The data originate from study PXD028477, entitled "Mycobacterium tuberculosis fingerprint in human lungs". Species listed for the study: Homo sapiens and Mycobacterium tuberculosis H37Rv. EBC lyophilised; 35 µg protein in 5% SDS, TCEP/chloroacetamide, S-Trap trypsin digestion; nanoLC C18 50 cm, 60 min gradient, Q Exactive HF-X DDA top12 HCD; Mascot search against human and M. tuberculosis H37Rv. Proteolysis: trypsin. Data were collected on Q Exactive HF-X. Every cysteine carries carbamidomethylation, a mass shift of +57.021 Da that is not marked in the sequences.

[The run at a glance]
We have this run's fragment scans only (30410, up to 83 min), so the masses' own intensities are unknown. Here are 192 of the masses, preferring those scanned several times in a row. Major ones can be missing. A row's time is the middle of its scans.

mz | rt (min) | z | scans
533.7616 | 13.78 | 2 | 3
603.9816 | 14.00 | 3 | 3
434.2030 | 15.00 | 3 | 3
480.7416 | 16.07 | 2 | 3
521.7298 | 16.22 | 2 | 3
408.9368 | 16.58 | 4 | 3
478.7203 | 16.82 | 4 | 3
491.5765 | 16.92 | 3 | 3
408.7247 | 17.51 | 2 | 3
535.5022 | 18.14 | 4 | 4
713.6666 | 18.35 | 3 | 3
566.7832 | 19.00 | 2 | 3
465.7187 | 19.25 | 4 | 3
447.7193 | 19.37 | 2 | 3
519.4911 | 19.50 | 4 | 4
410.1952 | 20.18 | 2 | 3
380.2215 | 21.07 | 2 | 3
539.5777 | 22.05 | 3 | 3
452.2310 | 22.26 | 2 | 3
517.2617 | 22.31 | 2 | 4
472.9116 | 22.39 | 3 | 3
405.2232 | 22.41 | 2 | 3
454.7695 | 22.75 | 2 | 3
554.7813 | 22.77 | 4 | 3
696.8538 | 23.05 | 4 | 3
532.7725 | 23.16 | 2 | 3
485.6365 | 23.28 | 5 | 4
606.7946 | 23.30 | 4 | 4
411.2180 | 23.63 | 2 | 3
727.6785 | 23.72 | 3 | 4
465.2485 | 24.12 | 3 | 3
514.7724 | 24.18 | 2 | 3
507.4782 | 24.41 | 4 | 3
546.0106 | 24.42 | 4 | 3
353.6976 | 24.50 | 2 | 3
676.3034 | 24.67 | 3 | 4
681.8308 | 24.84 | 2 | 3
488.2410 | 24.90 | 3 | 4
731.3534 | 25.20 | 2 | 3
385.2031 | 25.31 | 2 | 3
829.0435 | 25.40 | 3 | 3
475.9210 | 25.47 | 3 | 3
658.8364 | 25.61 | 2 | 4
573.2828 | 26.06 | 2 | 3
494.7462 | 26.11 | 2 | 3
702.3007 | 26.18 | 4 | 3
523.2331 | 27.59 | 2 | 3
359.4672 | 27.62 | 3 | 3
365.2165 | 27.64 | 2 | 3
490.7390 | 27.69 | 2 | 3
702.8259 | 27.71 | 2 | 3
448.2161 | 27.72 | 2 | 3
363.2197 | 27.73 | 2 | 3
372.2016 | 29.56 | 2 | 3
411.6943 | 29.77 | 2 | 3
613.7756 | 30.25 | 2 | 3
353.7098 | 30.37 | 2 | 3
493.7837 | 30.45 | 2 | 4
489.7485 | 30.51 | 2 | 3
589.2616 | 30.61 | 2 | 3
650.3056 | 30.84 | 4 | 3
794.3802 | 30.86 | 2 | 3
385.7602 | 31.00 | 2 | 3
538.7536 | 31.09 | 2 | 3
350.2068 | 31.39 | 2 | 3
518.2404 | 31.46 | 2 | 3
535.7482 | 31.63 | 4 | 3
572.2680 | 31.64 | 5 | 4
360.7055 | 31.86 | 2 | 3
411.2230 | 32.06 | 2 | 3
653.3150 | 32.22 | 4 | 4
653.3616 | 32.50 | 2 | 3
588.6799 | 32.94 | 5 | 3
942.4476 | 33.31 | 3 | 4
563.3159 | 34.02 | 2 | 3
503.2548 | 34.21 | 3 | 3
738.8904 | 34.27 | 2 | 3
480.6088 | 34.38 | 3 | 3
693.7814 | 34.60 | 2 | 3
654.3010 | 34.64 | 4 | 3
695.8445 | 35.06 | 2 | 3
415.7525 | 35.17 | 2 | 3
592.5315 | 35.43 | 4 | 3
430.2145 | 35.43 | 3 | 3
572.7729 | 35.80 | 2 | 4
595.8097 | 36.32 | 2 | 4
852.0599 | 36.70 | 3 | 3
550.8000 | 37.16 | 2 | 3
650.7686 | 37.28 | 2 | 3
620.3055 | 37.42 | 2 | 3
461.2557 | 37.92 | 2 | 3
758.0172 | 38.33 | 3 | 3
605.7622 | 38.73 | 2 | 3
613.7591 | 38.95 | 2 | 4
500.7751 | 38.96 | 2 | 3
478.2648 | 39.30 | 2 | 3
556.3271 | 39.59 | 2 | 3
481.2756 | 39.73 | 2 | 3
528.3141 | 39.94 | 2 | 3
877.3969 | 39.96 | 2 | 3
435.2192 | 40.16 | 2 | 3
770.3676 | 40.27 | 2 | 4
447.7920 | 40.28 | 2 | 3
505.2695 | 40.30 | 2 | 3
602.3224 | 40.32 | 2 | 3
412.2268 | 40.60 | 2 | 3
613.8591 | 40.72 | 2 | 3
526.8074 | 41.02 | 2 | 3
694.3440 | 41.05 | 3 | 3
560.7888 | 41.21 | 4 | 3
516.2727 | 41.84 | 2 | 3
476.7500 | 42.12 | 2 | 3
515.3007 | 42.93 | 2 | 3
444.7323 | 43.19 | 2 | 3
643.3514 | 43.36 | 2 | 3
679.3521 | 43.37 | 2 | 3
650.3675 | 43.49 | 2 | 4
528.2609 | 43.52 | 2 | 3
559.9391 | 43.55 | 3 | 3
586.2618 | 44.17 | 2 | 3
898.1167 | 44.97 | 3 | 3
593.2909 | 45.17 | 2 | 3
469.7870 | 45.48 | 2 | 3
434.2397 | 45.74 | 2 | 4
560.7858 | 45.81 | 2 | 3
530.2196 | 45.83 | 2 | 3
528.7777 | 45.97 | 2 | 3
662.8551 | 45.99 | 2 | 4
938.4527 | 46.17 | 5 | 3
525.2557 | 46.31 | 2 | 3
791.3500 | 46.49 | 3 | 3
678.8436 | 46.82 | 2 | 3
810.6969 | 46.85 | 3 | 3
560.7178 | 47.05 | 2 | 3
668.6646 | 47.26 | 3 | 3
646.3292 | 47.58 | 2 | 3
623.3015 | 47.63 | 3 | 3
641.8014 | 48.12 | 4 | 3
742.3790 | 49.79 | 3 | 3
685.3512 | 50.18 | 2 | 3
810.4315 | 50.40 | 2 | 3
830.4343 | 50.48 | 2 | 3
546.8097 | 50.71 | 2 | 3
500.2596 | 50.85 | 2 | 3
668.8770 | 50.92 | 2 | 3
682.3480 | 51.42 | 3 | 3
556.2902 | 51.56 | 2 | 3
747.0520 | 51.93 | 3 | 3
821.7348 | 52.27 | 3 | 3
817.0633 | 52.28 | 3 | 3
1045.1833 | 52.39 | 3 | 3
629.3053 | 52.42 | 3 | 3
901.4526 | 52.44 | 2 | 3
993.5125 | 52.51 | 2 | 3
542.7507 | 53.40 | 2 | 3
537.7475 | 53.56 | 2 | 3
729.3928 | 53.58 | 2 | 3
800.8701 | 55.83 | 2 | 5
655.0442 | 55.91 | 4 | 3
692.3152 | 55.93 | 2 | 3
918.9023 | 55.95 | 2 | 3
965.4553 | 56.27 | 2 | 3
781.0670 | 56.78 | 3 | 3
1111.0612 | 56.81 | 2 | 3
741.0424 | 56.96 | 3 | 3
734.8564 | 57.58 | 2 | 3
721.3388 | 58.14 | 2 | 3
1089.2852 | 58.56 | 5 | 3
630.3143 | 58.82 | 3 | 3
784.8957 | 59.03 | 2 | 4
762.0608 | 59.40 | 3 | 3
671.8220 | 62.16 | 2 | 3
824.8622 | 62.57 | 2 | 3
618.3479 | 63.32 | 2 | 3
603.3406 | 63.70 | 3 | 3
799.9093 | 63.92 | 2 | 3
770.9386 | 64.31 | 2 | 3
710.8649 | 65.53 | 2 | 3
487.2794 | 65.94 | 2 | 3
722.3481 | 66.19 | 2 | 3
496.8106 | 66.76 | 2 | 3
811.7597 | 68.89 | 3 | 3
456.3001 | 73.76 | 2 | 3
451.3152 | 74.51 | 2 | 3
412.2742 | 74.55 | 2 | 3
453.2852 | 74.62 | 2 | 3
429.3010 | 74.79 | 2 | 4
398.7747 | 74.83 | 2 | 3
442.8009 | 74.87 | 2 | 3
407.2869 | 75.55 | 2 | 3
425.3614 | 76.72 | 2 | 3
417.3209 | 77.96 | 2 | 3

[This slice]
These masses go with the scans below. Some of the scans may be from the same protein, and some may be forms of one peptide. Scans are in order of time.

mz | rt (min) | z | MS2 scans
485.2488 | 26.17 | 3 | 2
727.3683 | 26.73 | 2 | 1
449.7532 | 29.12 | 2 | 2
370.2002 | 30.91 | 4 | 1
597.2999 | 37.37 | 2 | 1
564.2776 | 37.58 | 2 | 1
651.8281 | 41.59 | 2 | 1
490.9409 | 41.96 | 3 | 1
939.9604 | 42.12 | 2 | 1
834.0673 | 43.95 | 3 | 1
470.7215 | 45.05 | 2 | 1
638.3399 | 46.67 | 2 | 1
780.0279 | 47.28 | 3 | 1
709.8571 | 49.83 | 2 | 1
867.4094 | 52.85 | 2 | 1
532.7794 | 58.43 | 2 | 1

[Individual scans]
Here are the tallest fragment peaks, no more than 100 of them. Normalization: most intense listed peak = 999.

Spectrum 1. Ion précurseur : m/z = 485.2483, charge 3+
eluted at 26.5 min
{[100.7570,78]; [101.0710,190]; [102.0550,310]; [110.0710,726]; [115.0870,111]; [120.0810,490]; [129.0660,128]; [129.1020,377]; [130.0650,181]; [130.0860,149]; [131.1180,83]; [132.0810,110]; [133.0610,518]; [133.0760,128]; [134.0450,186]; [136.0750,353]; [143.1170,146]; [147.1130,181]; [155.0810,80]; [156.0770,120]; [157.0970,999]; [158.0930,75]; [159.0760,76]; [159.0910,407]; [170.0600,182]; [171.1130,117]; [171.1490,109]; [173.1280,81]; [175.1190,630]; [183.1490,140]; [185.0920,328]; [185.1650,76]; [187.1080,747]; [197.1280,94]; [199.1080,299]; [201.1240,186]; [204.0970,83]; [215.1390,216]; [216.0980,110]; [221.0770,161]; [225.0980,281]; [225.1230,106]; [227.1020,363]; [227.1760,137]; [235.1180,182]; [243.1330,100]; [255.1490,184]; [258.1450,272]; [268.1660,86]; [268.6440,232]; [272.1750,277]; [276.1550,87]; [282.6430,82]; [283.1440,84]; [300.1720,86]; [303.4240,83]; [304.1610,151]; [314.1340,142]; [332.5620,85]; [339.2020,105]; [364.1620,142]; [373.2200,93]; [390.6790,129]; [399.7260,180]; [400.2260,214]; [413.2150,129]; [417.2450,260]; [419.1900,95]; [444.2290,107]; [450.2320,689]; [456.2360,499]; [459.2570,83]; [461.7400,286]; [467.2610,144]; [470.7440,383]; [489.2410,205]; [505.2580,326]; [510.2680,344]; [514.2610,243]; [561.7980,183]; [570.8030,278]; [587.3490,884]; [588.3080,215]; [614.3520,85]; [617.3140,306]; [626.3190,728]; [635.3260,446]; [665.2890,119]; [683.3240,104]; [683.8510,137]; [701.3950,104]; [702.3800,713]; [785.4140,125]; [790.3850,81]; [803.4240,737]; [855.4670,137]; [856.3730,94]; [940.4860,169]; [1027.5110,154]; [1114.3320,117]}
Annotation:
y1 +R: 175.1190
y2 +E: 304.1610
y3 +I: 417.2450
y5 +GL: 587.3490
y6 +D: 702.3800
y7 +T: 803.4240
y8 +H: 940.4860
y8^2+: 470.7440
y9 +S: 1027.5110
y10^2+ +L: 570.8030
y11^2+ +E: 635.3260
y12^2+ +P: 683.8510
y12^3+: 456.2360
b2 +SP: 185.0920
b3 +E: 314.1340
y1-NH3: 158.0930
y7-H2O: 785.4140
y8-H2O^2+: 461.7400
y9-H2O^2+: 505.2580
y10-H2O^2+: 561.7980
y11-H2O^2+: 626.3190
a2: 157.0970
imm(E): 102.0550
imm(H): 110.0710
Interpretation: SPELSHTDGLIER
Estimated probability: 0.99

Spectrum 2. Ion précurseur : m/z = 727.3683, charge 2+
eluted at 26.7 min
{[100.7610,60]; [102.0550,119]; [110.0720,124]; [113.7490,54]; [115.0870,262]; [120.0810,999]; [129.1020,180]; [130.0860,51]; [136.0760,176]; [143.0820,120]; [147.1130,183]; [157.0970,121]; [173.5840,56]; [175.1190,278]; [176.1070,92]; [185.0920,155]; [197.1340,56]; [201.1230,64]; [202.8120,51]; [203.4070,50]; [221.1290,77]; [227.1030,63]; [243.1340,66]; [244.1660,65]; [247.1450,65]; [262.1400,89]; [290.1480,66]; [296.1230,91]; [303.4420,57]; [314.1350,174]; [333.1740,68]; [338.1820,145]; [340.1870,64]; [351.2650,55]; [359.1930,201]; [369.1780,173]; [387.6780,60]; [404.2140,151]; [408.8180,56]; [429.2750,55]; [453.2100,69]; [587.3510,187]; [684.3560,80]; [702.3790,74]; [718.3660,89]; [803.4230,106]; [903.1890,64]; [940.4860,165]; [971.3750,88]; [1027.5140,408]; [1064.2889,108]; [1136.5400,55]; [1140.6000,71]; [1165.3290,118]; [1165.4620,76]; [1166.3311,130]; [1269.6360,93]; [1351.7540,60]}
The same neutral mass as scan 1, in a different charge state and at about the same time. Recurring here: that scan's b2, b3, y1, y5, y6, y7, y8 and y9.
Annotation:
y1 +R: 175.1190
y5: 587.3510
y6 +D: 702.3790
y7 +T: 803.4230
y8 +H: 940.4860
y9 +S: 1027.5140
y10 +L: 1140.6000
y11 +E: 1269.6360
b2 +SP: 185.0920
b3 +E: 314.1350
b3-H2O: 296.1230
a2: 157.0970
p-H2O^2+: 718.3660
int(LSH): 338.1820
int(PEL): 340.1870
imm(E): 102.0550
imm(H): 110.0720
Interpretation: SPELSHTDGLIER
Estimated probability: 0.99

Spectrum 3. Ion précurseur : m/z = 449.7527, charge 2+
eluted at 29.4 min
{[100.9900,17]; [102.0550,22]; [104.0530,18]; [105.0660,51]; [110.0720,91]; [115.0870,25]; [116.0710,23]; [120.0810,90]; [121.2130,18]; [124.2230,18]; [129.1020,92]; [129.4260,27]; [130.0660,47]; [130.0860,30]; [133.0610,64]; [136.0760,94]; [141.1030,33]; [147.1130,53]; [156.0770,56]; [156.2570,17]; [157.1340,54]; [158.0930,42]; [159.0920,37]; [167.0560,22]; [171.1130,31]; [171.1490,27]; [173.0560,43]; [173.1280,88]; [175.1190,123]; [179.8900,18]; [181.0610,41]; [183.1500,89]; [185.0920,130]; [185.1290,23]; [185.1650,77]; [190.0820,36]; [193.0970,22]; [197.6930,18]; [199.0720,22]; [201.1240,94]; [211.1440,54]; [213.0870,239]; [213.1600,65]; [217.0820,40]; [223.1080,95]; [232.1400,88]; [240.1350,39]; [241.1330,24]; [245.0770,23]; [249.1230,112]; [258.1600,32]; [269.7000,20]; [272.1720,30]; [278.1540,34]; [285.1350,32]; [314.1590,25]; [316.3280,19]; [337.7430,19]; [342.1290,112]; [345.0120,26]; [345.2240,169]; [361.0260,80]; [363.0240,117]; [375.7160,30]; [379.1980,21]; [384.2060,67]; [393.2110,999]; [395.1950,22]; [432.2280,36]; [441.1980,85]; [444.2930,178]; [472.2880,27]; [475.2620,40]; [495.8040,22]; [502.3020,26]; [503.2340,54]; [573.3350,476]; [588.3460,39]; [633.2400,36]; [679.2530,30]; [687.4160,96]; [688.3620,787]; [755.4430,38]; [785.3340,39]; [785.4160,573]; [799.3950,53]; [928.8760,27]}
Annotation:
y1 +R: 175.1190
y2 +G: 232.1400
y3 +L: 345.2240
y4 +V: 444.2930
y5 +E: 573.3350
y6 +D: 688.3620
y7 +P: 785.4160
y7^2+: 393.2110
b2 +IP: 211.1440
y1-NH3: 158.0930
y7-H2O^2+: 384.2060
a2: 183.1500
int(LG): 171.1130
int(PD-CO): 185.0920
int(VL-CO): 185.1650
int(PD): 213.0870
int(VL): 213.1600
int(DE-CO): 217.0820
int(DE): 245.0770
int(PDE): 342.1290
int(PDEV): 441.1980
imm(E): 102.0550
Interpretation: IPDEVLGR
Estimated probability: 0.99

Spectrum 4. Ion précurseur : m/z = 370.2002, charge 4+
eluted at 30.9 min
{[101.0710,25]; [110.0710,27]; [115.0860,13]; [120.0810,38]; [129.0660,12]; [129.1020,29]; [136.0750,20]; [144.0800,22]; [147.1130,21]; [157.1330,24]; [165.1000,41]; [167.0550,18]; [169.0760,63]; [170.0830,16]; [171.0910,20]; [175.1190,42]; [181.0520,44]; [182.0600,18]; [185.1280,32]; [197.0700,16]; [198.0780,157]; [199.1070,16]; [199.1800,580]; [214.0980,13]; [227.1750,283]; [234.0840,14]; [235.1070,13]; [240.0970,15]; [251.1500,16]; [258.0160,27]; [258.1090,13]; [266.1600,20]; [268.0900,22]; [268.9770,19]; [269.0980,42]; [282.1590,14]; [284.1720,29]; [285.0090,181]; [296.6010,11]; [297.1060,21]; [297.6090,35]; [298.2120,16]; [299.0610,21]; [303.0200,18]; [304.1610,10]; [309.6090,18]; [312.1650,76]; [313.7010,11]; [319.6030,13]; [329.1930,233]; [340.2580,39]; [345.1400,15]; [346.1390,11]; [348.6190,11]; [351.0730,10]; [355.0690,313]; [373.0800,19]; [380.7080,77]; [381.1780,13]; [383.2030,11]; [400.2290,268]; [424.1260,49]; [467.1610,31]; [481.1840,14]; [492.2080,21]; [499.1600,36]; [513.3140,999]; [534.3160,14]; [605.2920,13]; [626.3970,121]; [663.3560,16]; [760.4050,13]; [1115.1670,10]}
Annotation:
y1 +K: 147.1130
y2 +H: 284.1720
y4 +HL: 534.3160
y5 +E: 663.3560
y6 +P: 760.4050
y6^2+: 380.7080
b2 +FS: 235.1070
b4 +EQ: 492.2080
b5 +L: 605.2920
y1-H2O: 129.1020
y2-H2O: 266.1600
b3-H2O: 346.1390
imm(Q): 101.0710
imm(H): 110.0710
imm(F): 120.0810
Interpretation: FSEQLLPEHLHK
Estimated probability: 0.90

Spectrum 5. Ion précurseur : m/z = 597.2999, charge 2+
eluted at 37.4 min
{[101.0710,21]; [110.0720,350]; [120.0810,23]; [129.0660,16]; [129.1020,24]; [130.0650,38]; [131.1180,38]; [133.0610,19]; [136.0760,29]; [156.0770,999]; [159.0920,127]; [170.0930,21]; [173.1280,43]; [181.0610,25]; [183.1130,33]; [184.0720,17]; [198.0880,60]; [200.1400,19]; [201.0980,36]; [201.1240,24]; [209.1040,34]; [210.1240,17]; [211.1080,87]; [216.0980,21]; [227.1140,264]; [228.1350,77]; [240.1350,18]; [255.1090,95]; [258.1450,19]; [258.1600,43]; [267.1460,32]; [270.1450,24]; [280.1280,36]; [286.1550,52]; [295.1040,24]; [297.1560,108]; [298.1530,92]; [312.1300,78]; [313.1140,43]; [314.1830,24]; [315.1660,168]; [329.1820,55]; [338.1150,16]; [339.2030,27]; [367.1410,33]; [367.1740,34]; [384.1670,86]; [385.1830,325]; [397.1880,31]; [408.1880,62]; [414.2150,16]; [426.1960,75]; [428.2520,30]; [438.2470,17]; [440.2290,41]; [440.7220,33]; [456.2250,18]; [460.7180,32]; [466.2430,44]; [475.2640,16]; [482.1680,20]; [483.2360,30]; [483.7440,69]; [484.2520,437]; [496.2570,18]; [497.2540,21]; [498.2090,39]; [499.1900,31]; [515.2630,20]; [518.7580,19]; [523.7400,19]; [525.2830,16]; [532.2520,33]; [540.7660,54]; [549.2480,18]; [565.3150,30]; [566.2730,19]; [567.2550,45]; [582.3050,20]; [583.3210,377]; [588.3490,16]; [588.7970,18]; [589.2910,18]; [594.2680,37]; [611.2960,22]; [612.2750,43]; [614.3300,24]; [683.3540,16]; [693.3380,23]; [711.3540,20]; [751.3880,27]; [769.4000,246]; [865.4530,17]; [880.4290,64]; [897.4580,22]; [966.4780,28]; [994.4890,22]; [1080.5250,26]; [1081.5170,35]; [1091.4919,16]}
Annotation: -
Interpretation: not identified

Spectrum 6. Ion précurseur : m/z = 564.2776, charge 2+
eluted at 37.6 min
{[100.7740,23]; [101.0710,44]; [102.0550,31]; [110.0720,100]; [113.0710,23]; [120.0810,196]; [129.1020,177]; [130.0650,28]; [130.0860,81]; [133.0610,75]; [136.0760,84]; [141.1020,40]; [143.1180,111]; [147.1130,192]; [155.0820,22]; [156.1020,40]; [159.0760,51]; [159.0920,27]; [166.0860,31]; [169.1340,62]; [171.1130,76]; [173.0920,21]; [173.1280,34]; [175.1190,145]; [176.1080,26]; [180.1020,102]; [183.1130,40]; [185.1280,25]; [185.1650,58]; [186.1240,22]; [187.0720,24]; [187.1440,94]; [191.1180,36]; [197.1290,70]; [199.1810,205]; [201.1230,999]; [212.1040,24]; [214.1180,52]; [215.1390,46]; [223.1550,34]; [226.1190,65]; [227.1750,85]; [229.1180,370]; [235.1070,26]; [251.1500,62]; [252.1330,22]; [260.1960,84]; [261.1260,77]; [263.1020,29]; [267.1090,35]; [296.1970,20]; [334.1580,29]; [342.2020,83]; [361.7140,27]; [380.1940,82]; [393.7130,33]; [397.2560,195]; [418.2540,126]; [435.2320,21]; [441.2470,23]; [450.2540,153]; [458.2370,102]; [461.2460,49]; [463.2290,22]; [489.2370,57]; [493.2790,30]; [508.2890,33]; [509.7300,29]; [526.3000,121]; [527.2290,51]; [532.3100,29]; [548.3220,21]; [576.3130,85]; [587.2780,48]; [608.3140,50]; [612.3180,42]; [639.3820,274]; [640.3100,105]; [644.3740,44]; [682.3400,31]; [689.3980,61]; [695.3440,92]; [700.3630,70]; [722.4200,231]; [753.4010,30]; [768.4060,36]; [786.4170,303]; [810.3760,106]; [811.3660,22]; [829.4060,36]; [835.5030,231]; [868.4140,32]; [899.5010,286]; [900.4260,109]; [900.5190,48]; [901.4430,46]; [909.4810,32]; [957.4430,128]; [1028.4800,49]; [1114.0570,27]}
Annotation:
y1 +R: 175.1190
y4 +TNA: 461.2460
y5 +F: 608.3140
y6 +S: 695.3440
y7 +D: 810.3760
y8 +F: 957.4430
y9 +A: 1028.4800
b2 +VA: 171.1130
a2: 143.1180
imm(F): 120.0810
Interpretation: VAFDSFTNAR
Estimated probability: 0.90
Apparently also in the isolation window: DIIM(+15.99)LEHIK [z=2] - y1 147.1130, b2 229.1180, y2 260.1960, b3 342.2020, y3 397.2560, b4 489.2370, y4 526.3000, y5 639.3820, y6 786.4170, y7 899.5010

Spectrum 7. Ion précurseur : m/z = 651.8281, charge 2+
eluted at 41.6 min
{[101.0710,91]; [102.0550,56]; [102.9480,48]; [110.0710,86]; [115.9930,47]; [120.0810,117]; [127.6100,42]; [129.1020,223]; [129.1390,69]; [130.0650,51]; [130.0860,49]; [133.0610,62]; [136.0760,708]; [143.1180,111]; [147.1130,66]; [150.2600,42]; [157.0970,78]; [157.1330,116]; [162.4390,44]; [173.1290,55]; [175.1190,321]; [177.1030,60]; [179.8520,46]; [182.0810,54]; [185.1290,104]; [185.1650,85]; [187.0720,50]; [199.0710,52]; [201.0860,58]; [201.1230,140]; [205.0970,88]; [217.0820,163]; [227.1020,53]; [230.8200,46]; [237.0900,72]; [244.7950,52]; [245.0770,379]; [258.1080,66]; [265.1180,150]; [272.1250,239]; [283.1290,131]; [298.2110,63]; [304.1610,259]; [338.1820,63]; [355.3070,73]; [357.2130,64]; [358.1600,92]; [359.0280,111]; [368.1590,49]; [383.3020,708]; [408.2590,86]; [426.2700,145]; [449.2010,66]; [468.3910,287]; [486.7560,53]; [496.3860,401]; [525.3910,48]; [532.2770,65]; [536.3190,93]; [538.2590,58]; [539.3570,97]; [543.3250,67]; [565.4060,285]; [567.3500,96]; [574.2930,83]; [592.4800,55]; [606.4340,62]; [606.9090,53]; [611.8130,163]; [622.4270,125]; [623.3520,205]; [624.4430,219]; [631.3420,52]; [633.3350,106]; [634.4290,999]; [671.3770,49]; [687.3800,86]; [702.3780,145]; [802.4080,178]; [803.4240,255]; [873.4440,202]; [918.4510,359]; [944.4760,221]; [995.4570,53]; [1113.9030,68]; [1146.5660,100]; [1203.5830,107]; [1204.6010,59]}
Annotation:
y1 +R: 175.1190
y2 +E: 304.1610
y4 +LD: 532.2770
y5 +V: 631.3420
y6 +A: 702.3780
y7 +T: 803.4240
y8 +D: 918.4510
y10 +DL: 1146.5660
y11 +G: 1203.5830
b2 +VG: 157.0970
b3 +D: 272.1250
a2: 129.1020
imm(E): 102.0550
Interpretation: VGDLDTAVLDER
Estimated probability: 0.99

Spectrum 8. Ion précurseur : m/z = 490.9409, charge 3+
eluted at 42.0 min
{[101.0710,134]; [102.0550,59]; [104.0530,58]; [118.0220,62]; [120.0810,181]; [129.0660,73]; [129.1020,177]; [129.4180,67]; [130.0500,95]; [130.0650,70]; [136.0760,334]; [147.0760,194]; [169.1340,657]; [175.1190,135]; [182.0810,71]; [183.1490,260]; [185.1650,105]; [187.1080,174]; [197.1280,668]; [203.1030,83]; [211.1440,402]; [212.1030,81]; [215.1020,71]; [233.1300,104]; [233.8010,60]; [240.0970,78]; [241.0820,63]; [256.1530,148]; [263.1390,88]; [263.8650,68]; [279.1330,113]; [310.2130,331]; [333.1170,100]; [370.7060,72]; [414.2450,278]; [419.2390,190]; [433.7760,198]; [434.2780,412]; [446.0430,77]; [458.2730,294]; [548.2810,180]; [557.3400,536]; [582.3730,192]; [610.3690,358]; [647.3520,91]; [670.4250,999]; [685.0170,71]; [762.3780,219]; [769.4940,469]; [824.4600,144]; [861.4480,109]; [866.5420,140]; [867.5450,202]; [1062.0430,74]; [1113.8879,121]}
Annotation:
y1 +R: 175.1190
y3 +FP: 419.2390
y4 +E: 548.2810
y5 +V: 647.3520
y6 +D: 762.3780
y7 +V: 861.4480
b4: 414.2450
b5^2+ +P: 256.1530
b6 +V: 610.3690
b8 +VD: 824.4600
b2-NH3^2+: 120.0810
a6: 582.3730
imm(E): 102.0550
Interpretation: RVTGPVVDVEFPR
Estimated probability: 0.99

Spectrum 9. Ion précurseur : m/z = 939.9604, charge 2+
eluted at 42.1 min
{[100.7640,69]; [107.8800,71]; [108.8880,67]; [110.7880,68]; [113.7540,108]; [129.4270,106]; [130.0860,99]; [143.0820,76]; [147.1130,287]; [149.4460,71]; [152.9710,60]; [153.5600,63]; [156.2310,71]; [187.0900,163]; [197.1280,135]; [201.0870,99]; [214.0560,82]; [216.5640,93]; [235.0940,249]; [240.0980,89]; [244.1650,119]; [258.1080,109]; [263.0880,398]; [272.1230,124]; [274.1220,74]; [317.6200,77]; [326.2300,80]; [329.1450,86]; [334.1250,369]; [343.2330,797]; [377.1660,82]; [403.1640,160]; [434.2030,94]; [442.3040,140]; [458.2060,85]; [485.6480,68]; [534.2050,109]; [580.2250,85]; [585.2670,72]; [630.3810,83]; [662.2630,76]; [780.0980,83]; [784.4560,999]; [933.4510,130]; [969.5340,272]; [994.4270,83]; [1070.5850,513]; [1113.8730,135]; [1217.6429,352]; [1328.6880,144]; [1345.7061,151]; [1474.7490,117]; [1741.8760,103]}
Annotation:
y1 +K: 147.1130
y3 +PV: 343.2330
y4 +V: 442.3040
y6 +ST: 630.3810
y8 +PG: 784.4560
y10 +GQ: 969.5340
y11 +T: 1070.5850
y12 +F: 1217.6429
y13 +Q: 1345.7061
y14 +E: 1474.7490
b2 +MM: 263.0880
b3 +A: 334.1250
b5 +AE: 534.2050
b6 +Q: 662.2630
y1-NH3: 130.0860
y13-NH3: 1328.6880
a2: 235.0940
int(AA): 143.0820
int(VP): 197.1280
int(AE): 201.0870
int(EQ-H2O): 240.0980
int(EQ): 258.1080
int(AAE): 272.1230
int(MAA): 274.1220
int(AEQ): 329.1450
int(MAAE): 403.1640
int(QFTG): 434.2030
Interpretation: MMAAEQFTGQPGSTVPVK
Estimated probability: 0.99

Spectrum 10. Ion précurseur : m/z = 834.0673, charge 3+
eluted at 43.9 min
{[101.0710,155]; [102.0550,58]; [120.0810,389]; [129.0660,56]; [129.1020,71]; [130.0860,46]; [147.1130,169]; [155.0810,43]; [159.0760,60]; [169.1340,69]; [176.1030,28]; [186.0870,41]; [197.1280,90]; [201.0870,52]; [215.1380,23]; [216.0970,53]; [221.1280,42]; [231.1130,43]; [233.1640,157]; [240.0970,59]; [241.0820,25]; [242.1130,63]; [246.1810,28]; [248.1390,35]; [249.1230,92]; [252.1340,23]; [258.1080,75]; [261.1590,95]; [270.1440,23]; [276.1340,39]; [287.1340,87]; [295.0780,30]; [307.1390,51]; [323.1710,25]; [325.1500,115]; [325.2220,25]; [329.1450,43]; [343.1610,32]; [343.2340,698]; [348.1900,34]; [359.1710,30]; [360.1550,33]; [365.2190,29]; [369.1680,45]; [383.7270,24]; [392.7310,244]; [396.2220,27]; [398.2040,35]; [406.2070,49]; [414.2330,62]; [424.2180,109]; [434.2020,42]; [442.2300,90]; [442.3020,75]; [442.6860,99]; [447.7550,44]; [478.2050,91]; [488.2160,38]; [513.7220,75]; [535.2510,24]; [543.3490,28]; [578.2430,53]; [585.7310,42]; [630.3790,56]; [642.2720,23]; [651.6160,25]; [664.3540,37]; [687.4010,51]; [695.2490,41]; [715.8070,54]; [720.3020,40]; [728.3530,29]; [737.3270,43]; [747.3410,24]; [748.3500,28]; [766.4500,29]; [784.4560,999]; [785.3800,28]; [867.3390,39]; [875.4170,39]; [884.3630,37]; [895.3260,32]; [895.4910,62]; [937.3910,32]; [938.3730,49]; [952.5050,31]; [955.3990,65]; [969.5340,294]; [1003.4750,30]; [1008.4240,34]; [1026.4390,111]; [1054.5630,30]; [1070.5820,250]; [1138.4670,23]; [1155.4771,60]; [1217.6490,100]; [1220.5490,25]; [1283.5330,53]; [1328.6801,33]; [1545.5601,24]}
Relative to scan 9, the neutral mass is about 621.27 Da heavier. The peaks in common include scan 9's y1, y3, y4, y6, y8, y10, y11 and y12. Moved by the same mass: that scan's b2 to 884.3630 (b7 here), b3 to 955.3990 (b8 here), b5 to 1155.4771 (b10 here), b6 to 1283.5330 (b11 here).
Annotation:
y1 +K: 147.1130
y2 +V: 246.1810
y3 +P: 343.2340
y4 +V: 442.3020
y5 +T: 543.3490
y6 +S: 630.3790
y7 +G: 687.4010
y8 +P: 784.4560
y8^2+: 392.7310
y10 +GQ: 969.5340
y11 +T: 1070.5820
y12 +F: 1217.6490
b2 +FL: 261.1590
b3 +S: 348.1900
b6 +QNM(+15.99): 737.3270
b7 +M(+15.99): 884.3630
b8 +A: 955.3990
b9 +A: 1026.4390
b10 +E: 1155.4771
b11 +Q: 1283.5330
y1-H2O: 129.1020
y1-NH3: 130.0860
y3-H2O: 325.2220
y8-H2O: 766.4500
y8-H2O^2+: 383.7270
y9-NH3: 895.4910
y9-H2O^2+: 447.7550
y10-NH3: 952.5050
y13-NH3: 1328.6801
y13-H2O^2+: 664.3540
b6-NH3: 720.3020
b7-NH3: 867.3390
b8-H2O: 937.3910
b8-NH3: 938.3730
b9-H2O: 1008.4240
a2: 233.1640
int(PG): 155.0810
int(TG): 159.0760
int(VP-CO): 169.1340
int(GQ): 186.0870
int(VP): 197.1280
int(AE): 201.0870
int(SQ): 216.0970
int(FT-CO): 221.1280
int(FT-H2O): 231.1130
int(EQ-H2O): 240.0970
int(PGS): 242.1130
int(QF-CO): 248.1390
int(FT): 249.1230
int(EQ): 258.1080
int(QF): 276.1340
int(TGQ): 287.1340
int(M(+15.99)M(+15.99)): 295.0780
int(AEQ): 329.1450
int(PGST): 343.1610
int(QFTG): 434.2020
int(PGSTV): 442.2300
imm(Q): 101.0710
imm(E): 102.0550
imm(F): 120.0810
Interpretation: FLSQNM(+15.99)M(+15.99)AAEQFTGQPGSTVPVK
Estimated probability: 0.99

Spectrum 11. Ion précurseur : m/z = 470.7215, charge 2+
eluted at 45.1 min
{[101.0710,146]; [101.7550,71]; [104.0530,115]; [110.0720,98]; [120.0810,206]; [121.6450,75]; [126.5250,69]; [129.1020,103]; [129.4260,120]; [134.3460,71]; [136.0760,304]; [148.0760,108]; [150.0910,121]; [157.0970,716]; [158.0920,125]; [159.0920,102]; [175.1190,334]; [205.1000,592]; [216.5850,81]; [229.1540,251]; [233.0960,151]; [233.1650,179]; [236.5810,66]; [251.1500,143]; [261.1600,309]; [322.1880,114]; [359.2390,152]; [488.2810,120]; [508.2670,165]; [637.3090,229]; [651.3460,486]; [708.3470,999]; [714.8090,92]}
Annotation:
y1 +R: 175.1190
y2 +F: 322.1880
y3 +W: 508.2670
y4 +E: 637.3090
y5 +A: 708.3470
b2 +TM: 233.0960
y1-NH3: 158.0920
a2: 205.1000
imm(M): 104.0530
imm(F): 120.0810
imm(W): 159.0920
Interpretation: TMAEWFR
Estimated probability: 0.99

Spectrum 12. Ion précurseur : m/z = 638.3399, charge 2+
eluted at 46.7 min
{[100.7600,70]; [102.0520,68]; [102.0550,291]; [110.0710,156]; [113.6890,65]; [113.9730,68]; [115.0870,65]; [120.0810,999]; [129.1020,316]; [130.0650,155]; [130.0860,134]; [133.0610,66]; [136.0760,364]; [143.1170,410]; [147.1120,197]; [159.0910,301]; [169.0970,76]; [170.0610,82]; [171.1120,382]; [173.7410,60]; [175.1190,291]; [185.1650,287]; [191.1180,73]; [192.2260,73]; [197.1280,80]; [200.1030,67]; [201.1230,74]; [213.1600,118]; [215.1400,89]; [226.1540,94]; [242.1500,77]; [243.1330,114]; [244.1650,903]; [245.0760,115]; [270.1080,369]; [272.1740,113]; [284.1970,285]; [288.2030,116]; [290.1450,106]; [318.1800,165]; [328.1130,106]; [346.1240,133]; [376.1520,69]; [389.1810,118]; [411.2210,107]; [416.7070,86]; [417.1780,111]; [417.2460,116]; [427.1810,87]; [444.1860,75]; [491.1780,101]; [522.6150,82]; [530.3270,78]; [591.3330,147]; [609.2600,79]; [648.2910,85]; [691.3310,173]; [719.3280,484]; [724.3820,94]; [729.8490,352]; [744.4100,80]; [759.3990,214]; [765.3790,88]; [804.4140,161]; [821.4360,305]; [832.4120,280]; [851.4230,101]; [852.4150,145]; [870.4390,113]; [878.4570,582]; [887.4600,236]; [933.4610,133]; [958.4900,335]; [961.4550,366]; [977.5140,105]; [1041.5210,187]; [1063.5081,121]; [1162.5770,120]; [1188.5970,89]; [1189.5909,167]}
Annotation:
y1 +R: 175.1190
y2 +L: 288.2030
y3 +E: 417.2460
y4 +I: 530.3270
y6 +ND: 759.3990
y7 +Q: 887.4600
y8 +A: 958.4900
y10 +GF: 1162.5770
b2 +LG: 171.1120
b3 +F: 318.1800
y7-NH3: 870.4390
a2: 143.1170
imm(E): 102.0550
imm(F): 120.0810
Interpretation: LGFAQNDIELR
Estimated probability: 0.99
Apparently also in the isolation window: GILVAPGDFYGPGGAQHVR [z=3] - b3 284.1970, y7 724.3820, y8 821.4360, y9 878.4570, y10 1041.5210

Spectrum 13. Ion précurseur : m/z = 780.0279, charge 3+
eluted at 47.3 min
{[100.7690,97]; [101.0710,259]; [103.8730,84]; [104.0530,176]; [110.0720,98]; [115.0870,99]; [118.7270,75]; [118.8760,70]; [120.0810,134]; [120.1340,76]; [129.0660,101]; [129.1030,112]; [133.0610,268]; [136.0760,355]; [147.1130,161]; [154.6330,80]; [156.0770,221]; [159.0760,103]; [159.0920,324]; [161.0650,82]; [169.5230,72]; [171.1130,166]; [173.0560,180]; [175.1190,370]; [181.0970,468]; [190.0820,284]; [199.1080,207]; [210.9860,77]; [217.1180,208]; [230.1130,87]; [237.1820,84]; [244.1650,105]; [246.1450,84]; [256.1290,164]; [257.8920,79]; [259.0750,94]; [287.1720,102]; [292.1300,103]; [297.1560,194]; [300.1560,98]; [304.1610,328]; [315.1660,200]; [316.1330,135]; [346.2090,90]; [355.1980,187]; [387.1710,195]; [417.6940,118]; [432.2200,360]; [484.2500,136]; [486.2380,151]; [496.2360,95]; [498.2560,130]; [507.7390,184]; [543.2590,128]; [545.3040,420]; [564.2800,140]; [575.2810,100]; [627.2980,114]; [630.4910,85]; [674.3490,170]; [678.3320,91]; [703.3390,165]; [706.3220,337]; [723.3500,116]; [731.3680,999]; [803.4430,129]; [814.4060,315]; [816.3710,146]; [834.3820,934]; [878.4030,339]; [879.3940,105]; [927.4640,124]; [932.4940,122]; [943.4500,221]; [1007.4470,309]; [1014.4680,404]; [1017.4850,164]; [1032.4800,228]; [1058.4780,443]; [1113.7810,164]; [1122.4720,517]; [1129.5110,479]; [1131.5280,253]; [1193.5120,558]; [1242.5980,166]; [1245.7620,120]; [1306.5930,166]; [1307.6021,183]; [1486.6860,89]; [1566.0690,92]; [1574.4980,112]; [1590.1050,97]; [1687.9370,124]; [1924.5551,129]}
Annotation:
y1 +R: 175.1190
y2 +E: 304.1610
y3 +Q: 432.2200
y4 +L: 545.3040
y5 +E: 674.3490
y6 +G: 731.3680
y7 +M(+15.99): 878.4030
y8 +E: 1007.4470
y9 +D: 1122.4720
y10 +A: 1193.5120
y11 +L: 1306.5930
b3 +MPS: 316.1330
b4 +A: 387.1710
b5 +V: 486.2380
b6 +G: 543.2590
b7 +Y: 706.3220
b8 +Q: 834.3820
b10 +PT: 1032.4800
y7-CH4SO: 814.4060
y8-CH4SO: 943.4500
y9-CH4SO: 1058.4780
y10-CH4SO: 1129.5110
y11-CH4SO: 1242.5980
y13-H2O: 1486.6860
b8-H2O: 816.3710
b10-H2O: 1014.4680
a7: 678.3320
int(SA): 159.0760
int(AV): 171.1130
int(PT-H2O): 181.0970
int(PT): 199.1080
int(PSA): 256.1290
int(YQ): 292.1300
int(LAD): 300.1560
int(SAVG): 315.1660
int(PSAV): 355.1980
int(PTLAD): 498.2560
int(PSAVGY): 575.2810
int(PTLADE): 627.2980
imm(Q): 101.0710
imm(M): 104.0530
imm(Y): 136.0760
y11 isotope: 1307.6021
Interpretation: MPSAVGYQPTLADEM(+15.99)GELQER
Estimated probability: 0.99

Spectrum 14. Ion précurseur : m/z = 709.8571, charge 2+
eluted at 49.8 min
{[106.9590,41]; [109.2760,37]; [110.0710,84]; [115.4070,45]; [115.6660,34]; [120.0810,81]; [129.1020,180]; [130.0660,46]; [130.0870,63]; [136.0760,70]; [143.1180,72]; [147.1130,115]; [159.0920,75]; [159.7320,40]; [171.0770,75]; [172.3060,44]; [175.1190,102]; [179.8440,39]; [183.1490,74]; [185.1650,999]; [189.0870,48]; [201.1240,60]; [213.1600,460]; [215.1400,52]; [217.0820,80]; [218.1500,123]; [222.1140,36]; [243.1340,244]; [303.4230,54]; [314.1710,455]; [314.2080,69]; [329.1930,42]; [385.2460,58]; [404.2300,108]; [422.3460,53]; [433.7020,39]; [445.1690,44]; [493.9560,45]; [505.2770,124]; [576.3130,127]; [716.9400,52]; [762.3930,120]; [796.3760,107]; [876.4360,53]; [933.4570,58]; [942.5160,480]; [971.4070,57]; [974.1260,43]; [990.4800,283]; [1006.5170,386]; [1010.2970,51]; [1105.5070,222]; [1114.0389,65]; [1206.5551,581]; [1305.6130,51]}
Annotation:
y1 +K: 147.1130
y2 +A: 218.1500
y3 +W: 404.2300
y4 +T: 505.2770
y5 +A: 576.3130
y6 +W: 762.3930
y7 +N: 876.4360
y8 +G: 933.4570
y9 +G: 990.4800
y10 +D: 1105.5070
y11 +T: 1206.5551
y12 +V: 1305.6130
b2 +LV: 213.1600
b3 +T: 314.2080
y1-H2O: 129.1020
y1-NH3: 130.0870
y2-NH3: 201.1240
a2: 185.1650
int(TD-CO): 189.0870
int(TD): 217.0820
imm(W): 159.0920
Interpretation: LVTDGGNWATWAK
Estimated probability: 0.99

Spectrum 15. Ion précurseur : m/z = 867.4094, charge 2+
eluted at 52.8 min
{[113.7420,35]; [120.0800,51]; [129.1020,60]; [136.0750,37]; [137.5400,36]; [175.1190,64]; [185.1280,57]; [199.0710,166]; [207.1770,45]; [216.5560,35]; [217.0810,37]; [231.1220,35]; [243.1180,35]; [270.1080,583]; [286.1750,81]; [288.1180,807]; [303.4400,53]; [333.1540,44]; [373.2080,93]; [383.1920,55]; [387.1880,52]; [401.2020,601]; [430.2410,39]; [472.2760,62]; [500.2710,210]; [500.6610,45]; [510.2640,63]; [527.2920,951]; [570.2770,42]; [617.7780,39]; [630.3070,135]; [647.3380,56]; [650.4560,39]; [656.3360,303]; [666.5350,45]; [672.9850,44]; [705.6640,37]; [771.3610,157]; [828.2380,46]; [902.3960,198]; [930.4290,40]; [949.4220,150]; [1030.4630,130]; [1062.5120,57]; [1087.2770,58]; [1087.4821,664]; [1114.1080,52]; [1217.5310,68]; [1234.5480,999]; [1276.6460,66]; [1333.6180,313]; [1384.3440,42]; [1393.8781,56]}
Annotation:
y1 +R: 175.1190
y4 +PGT: 430.2410
y5 +P: 527.2920
y6 +E: 656.3360
y7 +D: 771.3610
y8 +M: 902.3960
y9 +Q: 1030.4630
y10 +G: 1087.4821
y11 +F: 1234.5480
y11^2+: 617.7780
y12 +V: 1333.6180
b2 +DT: 217.0810
b3 +A: 288.1180
b4 +L: 401.2020
b5 +V: 500.2710
b6 +F: 647.3380
y5-NH3: 510.2640
y11-NH3: 1217.5310
b2-H2O: 199.0710
b3-H2O: 270.1080
b4-H2O: 383.1920
a4: 373.2080
a5: 472.2760
int(AL): 185.1280
int(TAL): 286.1750
int(FGQ): 333.1540
imm(F): 120.0800
Interpretation: DTALVFGQMDEPPGTR
Estimated probability: 0.99

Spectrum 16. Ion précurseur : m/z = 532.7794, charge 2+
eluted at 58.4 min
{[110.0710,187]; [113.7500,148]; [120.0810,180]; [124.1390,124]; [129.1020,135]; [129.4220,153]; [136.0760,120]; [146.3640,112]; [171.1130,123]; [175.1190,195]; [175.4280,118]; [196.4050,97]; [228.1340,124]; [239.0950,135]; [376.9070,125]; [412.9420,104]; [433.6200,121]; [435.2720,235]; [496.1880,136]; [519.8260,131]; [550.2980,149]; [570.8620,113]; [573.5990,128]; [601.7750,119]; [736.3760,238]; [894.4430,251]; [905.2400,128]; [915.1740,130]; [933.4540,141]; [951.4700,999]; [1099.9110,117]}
Annotation:
y1 +R: 175.1190
y3 +LF: 435.2720
y4 +D: 550.2980
y5 +W: 736.3760
y7 +GT: 894.4430
y8 +G: 951.4700
b2 +LG: 171.1130
b3 +G: 228.1340
y8-H2O: 933.4540
imm(F): 120.0810
Interpretation: LGGTWDLFR
Estimated probability: 0.50
Could also be: IGGTWDLFR (0.50)
The I/L forms fit the peaks equally well.

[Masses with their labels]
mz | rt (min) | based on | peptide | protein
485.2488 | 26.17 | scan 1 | SPELSHTDGLIER | Conserved protein (I6Y946)
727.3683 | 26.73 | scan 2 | SPELSHTDGLIER | Conserved protein (I6Y946)
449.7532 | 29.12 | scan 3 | IPDEVLGR | purC
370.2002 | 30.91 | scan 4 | FSEQLLPEHLHK | adoK
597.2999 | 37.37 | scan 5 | unknown | -
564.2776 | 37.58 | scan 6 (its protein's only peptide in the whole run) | VAFDSFTNAR | ltp4 (rests on one peptide)
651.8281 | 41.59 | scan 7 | VGDLDTAVLDER | accA1
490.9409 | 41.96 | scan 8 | RVTGPVVDVEFPR | atpD
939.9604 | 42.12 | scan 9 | MMAAEQFTGQPGSTVPVK | atpD
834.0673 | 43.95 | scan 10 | FLSQNM(+15.99)M(+15.99)AAEQFTGQPGSTVPVK | atpD
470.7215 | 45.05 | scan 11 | TMAEWFR | atpD
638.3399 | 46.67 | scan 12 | LGFAQNDIELR | accA1
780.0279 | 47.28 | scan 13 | MPSAVGYQPTLADEM(+15.99)GELQER | atpD
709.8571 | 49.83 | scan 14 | LVTDGGNWATWAK | Conserved protein (O53961)
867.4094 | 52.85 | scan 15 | DTALVFGQMDEPPGTR | atpD
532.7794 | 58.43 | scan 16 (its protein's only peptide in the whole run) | LGGTWDLFR (I or L uncertain) | mymA (rests on one peptide)

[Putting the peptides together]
- Scans 7 and 12: 2 peptides of Biotin-dependent 3-methylcrotonyl-coenzyme A carboxylase alpha1 subunit (accA1, P9WPQ3). These scans cover residues 323-333 and 435-446 of its 654 residues.
- Scans 8, 9, 10, 11, 13 and 15: 6 peptides of ATP synthase subunit beta (atpD, P9WPU5). These scans cover residues 25-37, 223-238, 247-253, 284-304 and 422-444 of its 486 residues.